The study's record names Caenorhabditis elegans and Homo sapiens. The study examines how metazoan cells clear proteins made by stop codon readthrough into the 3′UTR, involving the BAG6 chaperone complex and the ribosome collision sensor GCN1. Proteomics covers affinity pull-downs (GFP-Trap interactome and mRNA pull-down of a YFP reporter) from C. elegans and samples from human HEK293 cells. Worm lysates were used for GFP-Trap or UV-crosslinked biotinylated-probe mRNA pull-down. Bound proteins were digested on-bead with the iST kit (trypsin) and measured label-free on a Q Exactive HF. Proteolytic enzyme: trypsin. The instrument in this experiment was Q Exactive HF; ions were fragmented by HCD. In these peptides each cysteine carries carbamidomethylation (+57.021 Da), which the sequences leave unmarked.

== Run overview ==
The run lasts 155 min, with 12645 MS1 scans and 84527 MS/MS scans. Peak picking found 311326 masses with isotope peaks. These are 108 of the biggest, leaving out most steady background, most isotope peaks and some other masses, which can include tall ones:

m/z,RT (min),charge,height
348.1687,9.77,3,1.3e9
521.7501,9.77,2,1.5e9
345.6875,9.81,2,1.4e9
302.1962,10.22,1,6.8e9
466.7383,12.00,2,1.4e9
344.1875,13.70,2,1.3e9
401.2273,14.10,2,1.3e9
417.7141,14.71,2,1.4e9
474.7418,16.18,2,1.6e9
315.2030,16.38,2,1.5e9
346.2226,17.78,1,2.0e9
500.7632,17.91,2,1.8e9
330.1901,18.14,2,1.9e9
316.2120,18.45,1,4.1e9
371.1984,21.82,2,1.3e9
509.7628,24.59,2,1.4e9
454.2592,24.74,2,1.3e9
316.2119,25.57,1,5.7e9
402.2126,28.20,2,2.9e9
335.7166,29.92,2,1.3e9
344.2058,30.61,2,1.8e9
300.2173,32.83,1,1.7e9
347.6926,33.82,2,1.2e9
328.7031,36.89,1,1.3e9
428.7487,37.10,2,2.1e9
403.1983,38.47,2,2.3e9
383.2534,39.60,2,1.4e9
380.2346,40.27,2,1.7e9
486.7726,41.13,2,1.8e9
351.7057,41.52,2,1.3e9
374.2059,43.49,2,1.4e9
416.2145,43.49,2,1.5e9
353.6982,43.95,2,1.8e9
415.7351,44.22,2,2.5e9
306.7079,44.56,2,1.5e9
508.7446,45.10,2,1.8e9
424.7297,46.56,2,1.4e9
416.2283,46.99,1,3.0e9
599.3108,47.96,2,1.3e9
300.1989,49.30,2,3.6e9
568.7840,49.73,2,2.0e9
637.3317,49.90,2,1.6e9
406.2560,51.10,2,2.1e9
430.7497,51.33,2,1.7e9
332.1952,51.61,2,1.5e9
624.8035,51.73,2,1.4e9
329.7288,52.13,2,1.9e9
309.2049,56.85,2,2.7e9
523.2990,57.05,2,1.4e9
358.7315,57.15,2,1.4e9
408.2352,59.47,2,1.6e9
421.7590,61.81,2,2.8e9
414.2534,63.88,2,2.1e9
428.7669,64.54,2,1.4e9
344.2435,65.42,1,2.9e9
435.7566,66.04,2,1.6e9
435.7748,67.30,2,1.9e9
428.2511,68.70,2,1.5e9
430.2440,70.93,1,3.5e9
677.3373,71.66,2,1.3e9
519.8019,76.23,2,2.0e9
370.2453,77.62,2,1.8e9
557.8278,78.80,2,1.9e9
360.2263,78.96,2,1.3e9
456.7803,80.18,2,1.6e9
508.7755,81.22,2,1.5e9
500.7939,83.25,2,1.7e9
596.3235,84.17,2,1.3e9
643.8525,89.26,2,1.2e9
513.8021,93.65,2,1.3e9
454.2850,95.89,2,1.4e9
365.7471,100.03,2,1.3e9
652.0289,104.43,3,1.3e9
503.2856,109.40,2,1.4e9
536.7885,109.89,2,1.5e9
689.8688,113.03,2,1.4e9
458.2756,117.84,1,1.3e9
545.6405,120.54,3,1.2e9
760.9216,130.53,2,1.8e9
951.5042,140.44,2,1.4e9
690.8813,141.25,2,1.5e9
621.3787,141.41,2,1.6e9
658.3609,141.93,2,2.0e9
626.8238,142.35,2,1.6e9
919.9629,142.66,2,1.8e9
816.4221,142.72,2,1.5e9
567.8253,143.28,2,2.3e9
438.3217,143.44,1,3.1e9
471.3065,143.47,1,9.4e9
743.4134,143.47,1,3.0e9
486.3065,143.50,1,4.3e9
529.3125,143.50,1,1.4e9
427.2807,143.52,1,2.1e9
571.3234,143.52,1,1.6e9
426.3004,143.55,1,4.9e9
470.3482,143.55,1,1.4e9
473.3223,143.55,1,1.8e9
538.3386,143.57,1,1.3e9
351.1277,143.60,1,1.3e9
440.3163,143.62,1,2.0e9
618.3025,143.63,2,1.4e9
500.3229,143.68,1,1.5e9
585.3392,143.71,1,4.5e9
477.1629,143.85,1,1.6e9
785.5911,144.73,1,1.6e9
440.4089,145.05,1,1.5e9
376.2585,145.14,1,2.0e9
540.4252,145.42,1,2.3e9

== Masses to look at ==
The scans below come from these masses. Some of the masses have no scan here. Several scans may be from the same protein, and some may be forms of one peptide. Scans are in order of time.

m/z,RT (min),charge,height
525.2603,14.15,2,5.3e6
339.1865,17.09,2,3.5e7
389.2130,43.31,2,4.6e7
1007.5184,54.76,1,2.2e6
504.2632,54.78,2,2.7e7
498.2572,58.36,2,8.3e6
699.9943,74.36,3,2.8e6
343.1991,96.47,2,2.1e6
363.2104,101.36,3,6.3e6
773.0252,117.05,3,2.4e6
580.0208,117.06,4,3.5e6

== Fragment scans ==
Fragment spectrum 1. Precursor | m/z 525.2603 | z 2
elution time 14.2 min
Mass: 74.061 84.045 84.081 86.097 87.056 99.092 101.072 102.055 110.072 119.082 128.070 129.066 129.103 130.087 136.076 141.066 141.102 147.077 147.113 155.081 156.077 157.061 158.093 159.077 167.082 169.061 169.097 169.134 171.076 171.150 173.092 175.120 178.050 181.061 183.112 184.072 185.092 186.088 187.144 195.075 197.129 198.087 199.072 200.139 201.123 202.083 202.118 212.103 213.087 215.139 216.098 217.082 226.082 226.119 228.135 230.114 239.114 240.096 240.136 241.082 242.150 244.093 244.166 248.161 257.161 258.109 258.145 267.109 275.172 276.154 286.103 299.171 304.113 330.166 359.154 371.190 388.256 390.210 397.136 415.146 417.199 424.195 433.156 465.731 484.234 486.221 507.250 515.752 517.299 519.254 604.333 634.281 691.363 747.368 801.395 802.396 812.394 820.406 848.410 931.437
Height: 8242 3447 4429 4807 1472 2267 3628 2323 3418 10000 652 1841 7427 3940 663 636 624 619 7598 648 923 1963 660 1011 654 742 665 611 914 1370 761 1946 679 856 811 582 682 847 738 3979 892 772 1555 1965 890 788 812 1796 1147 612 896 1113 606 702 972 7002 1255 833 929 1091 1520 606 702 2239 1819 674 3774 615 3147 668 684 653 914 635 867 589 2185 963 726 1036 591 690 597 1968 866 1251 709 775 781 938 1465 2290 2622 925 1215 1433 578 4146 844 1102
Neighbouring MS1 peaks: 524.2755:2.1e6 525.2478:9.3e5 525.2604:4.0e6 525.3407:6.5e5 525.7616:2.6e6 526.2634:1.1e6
Peaks accounted for:
ion	m/z
y1 +K	147.113
y2 +Q	275.172
y3 +L	388.256
y4 +E	517.299
y5 +S	604.333
y6 +S	691.363
y7 +E	820.406
b2 +TQ	230.114
b3 +E	359.154
y1-H2O	129.103
y1-NH3	130.087
y2-H2O	257.161
y2-NH3	258.145
y7-H2O	802.396
y8-NH3	931.437
y8-H2O^2+	465.731
b2-H2O	212.103
b2-NH3	213.087
a1	74.061
a2	202.118
ESS-H2O internal	286.103
ESS internal	304.113
SEL internal	330.166
ELQ internal	371.190
SSEL internal	417.199
ESSE internal	433.156
immonium E-H2O	84.045
immonium K-NH3	84.081
immonium L/I	86.097
immonium Q	101.072
immonium E	102.055
Top hit: TQESSELQK [99%]
Source protein: Fibronectin type-III domain-containing protein (cle-1, G5EGA4)

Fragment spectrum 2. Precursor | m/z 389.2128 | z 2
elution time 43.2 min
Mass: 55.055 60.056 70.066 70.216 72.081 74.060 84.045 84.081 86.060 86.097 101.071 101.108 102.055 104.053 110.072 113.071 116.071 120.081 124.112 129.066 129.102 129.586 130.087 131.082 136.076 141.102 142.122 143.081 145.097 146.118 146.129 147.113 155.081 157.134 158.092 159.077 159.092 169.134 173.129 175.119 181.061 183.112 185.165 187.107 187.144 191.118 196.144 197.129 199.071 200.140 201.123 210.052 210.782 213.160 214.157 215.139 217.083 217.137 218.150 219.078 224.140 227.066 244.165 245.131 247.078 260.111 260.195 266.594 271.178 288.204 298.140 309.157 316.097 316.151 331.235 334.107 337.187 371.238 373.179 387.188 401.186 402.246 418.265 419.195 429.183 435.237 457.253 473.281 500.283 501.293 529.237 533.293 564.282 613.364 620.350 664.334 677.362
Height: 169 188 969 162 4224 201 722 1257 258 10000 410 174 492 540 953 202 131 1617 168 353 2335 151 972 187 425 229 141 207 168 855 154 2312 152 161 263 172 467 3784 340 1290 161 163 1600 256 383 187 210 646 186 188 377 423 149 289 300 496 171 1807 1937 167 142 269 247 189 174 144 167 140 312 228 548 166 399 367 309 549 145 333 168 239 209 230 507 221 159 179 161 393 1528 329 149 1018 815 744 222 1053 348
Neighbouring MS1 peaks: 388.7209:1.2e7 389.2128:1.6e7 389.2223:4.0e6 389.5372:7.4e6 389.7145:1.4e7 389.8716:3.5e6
Peaks accounted for: no assignments
Top hit: no confident match

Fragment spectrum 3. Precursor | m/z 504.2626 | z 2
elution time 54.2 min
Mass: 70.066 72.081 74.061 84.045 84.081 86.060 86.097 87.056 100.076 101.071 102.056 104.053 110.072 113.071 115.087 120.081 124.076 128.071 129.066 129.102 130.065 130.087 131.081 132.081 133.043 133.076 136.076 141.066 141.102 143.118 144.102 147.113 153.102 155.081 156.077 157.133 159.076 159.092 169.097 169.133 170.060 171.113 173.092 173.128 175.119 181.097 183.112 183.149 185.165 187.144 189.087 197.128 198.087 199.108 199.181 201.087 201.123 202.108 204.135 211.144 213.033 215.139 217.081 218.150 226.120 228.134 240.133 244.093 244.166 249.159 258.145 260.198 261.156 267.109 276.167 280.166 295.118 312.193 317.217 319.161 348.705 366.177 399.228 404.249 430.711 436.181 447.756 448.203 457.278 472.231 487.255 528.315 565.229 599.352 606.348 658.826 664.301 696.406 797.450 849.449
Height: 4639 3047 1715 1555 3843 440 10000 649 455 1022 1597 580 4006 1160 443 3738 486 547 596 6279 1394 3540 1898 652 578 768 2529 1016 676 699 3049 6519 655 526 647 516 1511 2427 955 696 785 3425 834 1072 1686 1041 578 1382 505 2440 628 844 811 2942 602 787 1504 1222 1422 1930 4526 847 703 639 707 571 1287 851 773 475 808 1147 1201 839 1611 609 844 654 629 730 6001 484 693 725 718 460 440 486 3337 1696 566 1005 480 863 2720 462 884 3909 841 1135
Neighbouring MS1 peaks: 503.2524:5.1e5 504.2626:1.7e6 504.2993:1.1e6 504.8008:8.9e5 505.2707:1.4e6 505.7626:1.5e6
Peaks accounted for:
ion	m/z
y1 +K	147.113
y2 +L	260.198
y3 +G	317.217
y4 +S	404.249
y6 +TT	606.348
y8 +GW	849.449
b2 +GT	159.076
y1-H2O	129.102
y1-NH3	130.087
b2-H2O	141.066
b3-H2O	198.087
a2	131.081
SGL-H2O internal	240.133
SGL internal	258.145
immonium T	74.061
immonium K-NH3	84.081
immonium L/I	86.097
immonium W	159.092
Top hit: GTGWTTSGLK [99%]
Source protein: Nsp1_C domain-containing protein (npp-11, O01576)

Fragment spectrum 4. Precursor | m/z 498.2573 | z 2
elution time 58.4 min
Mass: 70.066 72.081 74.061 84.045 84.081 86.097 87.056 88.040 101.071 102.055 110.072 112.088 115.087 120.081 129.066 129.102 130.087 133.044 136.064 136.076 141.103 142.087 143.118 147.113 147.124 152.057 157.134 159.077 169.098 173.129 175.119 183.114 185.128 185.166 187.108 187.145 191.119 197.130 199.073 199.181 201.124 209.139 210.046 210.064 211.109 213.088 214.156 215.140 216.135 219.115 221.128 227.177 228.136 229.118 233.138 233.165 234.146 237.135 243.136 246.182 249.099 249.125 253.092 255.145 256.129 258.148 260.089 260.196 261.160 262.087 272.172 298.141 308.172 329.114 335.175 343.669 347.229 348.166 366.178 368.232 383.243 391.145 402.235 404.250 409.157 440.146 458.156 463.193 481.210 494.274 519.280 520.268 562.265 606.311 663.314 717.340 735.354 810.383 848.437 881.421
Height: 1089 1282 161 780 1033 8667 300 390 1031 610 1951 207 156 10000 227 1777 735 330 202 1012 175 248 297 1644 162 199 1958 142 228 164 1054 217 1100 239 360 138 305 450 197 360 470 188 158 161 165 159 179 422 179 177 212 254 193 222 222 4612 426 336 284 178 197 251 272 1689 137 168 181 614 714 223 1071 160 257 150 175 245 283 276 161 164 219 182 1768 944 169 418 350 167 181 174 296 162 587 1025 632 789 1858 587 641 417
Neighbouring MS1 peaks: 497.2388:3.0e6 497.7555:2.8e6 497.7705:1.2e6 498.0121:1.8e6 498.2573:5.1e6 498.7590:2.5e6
Peaks accounted for:
ion	m/z
y1 +K	147.113
y2 +L	260.196
y3 +S	347.229
y4 +G	404.250
y5 +D	519.280
y6 +S	606.311
y7 +E	735.354
y8 +L	848.437
b2 +FL	261.160
y1-H2O	129.102
y1-NH3	130.087
y7-H2O	717.340
a2	233.165
SL-CO internal	173.129
SL-H2O internal	183.114
SL internal	201.124
LE-CO internal	215.140
LE internal	243.136
GSL internal	258.148
SDG internal	260.089
immonium E-H2O	84.045
immonium K-NH3	84.081
immonium L/I	86.097
immonium D	88.040
immonium E	102.055
immonium F	120.081
Top hit: FLESDGSLK [99%]
Source protein: CYtochrome P450 family (cyp-33e2, Q27499)
Probable second peptide in the scan: LAFTCPASK, charge 2, m/z 497.76; its peaks: b2 185.128, y2 234.146, y4 402.235, y5 562.265, y6 663.314, y7 810.383, y8 881.421

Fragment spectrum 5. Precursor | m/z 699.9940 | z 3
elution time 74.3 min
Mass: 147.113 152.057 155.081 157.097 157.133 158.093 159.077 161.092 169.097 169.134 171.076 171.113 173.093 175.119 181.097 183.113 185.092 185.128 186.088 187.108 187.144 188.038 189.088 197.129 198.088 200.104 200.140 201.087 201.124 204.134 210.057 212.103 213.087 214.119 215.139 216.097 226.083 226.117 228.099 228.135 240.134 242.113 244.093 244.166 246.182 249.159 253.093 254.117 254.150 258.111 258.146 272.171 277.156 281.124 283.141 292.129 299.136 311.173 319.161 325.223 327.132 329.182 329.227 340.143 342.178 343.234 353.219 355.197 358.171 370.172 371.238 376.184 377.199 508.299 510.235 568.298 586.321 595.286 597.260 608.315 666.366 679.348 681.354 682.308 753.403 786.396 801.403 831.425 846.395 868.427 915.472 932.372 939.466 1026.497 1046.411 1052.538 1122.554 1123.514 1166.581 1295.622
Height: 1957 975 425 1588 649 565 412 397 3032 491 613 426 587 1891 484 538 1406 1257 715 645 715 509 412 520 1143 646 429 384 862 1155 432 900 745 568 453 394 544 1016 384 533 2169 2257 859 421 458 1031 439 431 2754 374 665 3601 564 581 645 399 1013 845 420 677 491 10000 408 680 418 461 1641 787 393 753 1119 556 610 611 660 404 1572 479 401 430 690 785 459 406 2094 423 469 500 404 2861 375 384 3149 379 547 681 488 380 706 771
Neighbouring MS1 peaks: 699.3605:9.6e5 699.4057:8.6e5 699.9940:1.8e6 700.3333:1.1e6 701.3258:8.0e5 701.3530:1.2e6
Peaks accounted for:
ion	m/z
y1 +R	175.119
y2 +P	272.171
y3 +V	371.238
y4 +H	508.299
y6 +GT	666.366
y7 +S	753.403
y7^2+	377.199
y8 +D	868.427
y9 +A	939.466
y10 +L	1052.538
y11 +N	1166.581
y12 +E	1295.622
b2 +SP	185.092
b3 +N	299.136
b4 +A	370.172
b10	932.372
b11 +N	1046.411
y1-NH3	158.093
b3-H2O	281.124
b6-H2O	510.235
b7-H2O	597.260
a2	157.097
a4	342.178
PNA internal	283.141
Top hit: SPNAGTSGMENLADSGTHVPR [99%]
Source protein: ZM domain-containing protein (CELE_F56C9.6, H2KY89)

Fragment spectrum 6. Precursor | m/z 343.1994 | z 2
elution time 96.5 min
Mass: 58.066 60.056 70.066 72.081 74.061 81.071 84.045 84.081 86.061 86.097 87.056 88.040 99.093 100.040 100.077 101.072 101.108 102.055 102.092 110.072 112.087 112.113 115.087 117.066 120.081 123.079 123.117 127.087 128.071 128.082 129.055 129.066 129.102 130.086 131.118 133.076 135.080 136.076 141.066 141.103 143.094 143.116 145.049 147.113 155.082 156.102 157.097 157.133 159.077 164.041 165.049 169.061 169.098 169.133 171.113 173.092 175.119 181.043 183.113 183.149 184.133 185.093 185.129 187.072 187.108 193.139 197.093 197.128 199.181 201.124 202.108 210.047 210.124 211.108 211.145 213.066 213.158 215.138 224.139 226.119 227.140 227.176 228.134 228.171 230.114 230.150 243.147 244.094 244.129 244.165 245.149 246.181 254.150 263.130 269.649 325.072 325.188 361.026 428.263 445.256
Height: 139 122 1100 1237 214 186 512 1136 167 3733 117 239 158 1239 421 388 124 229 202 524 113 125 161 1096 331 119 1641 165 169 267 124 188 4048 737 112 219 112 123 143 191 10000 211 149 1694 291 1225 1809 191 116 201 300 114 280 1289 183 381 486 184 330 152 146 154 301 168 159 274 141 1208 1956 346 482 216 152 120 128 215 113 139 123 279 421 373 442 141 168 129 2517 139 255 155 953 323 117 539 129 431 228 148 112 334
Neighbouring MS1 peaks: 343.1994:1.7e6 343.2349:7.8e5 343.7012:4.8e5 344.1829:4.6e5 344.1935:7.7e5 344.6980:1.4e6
Peaks accounted for: no assignments
Top hit: unassigned

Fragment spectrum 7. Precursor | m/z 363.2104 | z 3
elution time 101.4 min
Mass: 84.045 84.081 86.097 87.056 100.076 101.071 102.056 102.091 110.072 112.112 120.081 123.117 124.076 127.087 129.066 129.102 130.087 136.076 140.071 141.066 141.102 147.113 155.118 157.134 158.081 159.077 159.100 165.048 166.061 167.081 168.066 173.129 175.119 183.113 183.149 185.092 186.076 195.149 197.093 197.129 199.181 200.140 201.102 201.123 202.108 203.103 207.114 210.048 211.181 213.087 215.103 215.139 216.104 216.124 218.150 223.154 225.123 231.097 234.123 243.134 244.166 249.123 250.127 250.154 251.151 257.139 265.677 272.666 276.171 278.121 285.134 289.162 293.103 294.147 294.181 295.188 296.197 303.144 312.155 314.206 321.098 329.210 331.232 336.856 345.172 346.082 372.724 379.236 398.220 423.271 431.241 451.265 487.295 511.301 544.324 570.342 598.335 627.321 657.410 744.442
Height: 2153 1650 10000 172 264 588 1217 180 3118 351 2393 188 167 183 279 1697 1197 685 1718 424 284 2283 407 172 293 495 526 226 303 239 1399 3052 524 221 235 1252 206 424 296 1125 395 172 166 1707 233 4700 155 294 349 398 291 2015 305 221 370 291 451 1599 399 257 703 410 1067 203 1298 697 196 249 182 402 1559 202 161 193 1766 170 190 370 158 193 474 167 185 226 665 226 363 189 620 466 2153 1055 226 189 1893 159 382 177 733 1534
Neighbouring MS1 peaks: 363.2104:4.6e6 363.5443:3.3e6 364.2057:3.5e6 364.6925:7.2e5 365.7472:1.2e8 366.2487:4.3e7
Peaks accounted for:
ion	m/z
y1 +K	147.113
y2 +F	294.181
y3 +H	431.241
y3^2+	216.124
y4 +L	544.324
y4^2+	272.666
y5 +I	657.410
y5^2+	329.210
y6 +S	744.442
y6^2+	372.724
b2 +TE	231.097
y1-H2O	129.102
y1-NH3	130.087
y2-H2O	276.171
b2-H2O	213.087
a2	203.103
LS-CO internal	173.129
LS-H2O internal	183.113
LS internal	201.123
EL-CO internal	215.139
LH-CO internal	223.154
EL-H2O internal	225.123
EL internal	243.134
LH internal	251.151
HF-CO internal	257.139
HF internal	285.134
LSI-H2O internal	296.197
LSI internal	314.206
LHF internal	398.220
SILH internal	451.265
ILHF internal	511.301
immonium E-H2O	84.045
immonium K-NH3	84.081
immonium L/I	86.097
immonium E	102.056
immonium H	110.072
immonium F	120.081
Top hit: TELSILHFK [99%]
Source protein: Autophagy-related protein 9 (atg9, Q3T903)

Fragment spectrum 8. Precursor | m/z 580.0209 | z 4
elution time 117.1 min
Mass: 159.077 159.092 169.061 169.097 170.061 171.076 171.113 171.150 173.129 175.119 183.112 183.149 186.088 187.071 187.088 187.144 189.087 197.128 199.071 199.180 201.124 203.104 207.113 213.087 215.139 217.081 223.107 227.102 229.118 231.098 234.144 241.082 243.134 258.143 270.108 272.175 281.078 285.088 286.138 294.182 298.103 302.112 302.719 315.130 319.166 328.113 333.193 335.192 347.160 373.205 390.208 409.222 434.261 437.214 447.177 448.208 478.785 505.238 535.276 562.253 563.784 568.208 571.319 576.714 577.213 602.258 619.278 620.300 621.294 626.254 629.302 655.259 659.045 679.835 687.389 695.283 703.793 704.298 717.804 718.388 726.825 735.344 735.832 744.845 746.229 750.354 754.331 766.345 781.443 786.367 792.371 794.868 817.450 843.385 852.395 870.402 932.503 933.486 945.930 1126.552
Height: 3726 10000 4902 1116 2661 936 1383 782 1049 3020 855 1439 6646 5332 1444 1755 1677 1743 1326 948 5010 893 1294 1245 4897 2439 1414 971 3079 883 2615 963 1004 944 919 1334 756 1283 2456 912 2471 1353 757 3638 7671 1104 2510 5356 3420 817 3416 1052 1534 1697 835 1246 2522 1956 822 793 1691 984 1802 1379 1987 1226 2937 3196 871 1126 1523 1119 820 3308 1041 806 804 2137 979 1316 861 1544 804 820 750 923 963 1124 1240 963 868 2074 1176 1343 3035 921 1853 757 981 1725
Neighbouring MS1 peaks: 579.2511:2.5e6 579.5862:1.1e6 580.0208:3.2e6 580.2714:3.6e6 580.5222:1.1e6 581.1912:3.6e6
Peaks accounted for:
ion	m/z
y2 +SK	234.144
y3 +T	335.192
y4 +V	434.261
y5 +H	571.319
y6 +F	718.388
y7 +V	817.450
y9^2+ +HD	535.276
y10 +G	1126.552
y10^2+	563.784
y11^2+ +M	629.302
y12^2+ +T	679.835
y14^2+ +TE	794.868
y15^2+ +D	852.395
b2 +GQ	186.088
b3 +E	315.130
y3-H2O^2+	159.092
y11-H2O^2+	620.300
y13-H2O^2+	735.344
y13-NH3^2+	735.832
y14-NH3^2+	786.367
y15-H2O^2+	843.385
b2-NH3	169.061
b3-NH3	298.103
Top hit: GQELWDTETMGHDVFHVTSK [99%]
Source protein: Uncharacterized protein T09A5.5 (T09A5.5, P45965)

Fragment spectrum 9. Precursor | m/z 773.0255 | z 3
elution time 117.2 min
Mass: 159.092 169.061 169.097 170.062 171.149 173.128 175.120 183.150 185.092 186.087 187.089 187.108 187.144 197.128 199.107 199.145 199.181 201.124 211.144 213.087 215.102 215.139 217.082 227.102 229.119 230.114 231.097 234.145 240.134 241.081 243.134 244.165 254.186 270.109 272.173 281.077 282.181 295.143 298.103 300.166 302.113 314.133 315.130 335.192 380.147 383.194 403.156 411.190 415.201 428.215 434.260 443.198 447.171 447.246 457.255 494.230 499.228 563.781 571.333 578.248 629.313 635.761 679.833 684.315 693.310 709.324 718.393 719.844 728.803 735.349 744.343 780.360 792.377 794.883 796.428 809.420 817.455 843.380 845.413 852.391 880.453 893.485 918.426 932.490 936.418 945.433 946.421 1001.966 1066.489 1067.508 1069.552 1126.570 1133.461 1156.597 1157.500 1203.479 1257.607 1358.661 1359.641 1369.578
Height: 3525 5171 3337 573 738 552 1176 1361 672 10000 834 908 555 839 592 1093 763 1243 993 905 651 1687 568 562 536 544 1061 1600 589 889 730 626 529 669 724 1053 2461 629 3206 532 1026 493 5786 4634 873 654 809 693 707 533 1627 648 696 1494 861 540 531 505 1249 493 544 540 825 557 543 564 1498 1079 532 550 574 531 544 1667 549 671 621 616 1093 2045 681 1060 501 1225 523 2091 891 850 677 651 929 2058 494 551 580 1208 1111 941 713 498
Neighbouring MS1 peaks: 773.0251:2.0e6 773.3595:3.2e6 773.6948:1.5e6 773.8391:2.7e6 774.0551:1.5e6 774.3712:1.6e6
The same neutral mass as scan 8, in a different charge state and at about the same time. Shared peaks include scan 8's y6, y7, y10, y10^2+, y11^2+, y12^2+, y14^2+ and y15^2+.
Peaks accounted for:
ion	m/z
y2 +SK	234.145
y3 +T	335.192
y4 +V	434.260
y6 +FH	718.393
y7 +V	817.455
y8 +D	932.490
y9 +H	1069.552
y10 +G	1126.570
y10^2+	563.781
y11 +M	1257.607
y11^2+	629.313
y12 +T	1358.661
y12^2+	679.833
y13^2+ +E	744.343
y14^2+ +T	794.883
y15^2+ +D	852.391
y16^2+ +W	945.433
y17^2+ +L	1001.966
y18^2+ +E	1066.489
b2 +GQ	186.087
b3 +E	315.130
b4 +L	428.215
y3-H2O^2+	159.092
y13-H2O^2+	735.349
y15-H2O^2+	843.380
y16-H2O^2+	936.418
b2-NH3	169.061
b3-NH3	298.103
b4-NH3	411.190
VT-CO internal	173.128
DV-CO internal	187.108
VT internal	201.124
TE-H2O internal	213.087
DV internal	215.102
EL-CO internal	215.139
DT internal	217.082
TE internal	231.097
EL internal	243.134
WD internal	302.113
LWD internal	415.201
DTET internal	447.171
HDVF internal	499.228
b2 isotope	187.089
Top hit: GQELWDTETMGHDVFHVTSK [99%]
Source protein: Uncharacterized protein T09A5.5 (T09A5.5, P45965)

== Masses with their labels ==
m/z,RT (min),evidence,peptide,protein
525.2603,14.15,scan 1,TQESSELQK,cle-1
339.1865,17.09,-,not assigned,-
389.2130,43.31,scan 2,not assigned,-
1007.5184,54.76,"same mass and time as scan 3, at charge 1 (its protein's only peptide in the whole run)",GTGWTTSGLK,npp-11 (rests on one peptide)
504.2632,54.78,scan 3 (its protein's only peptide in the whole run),GTGWTTSGLK,npp-11 (rests on one peptide)
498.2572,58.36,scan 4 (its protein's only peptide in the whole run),FLESDGSLK,cyp-33e2 (rests on one peptide)
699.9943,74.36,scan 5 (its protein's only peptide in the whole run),SPNAGTSGMENLADSGTHVPR,ZM domain-containing protein (H2KY89) (rests on one peptide)
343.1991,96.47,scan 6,not assigned,-
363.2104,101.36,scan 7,TELSILHFK,atg9
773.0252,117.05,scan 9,GQELWDTETMGHDVFHVTSK,T09A5.5
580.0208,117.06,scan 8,GQELWDTETMGHDVFHVTSK,T09A5.5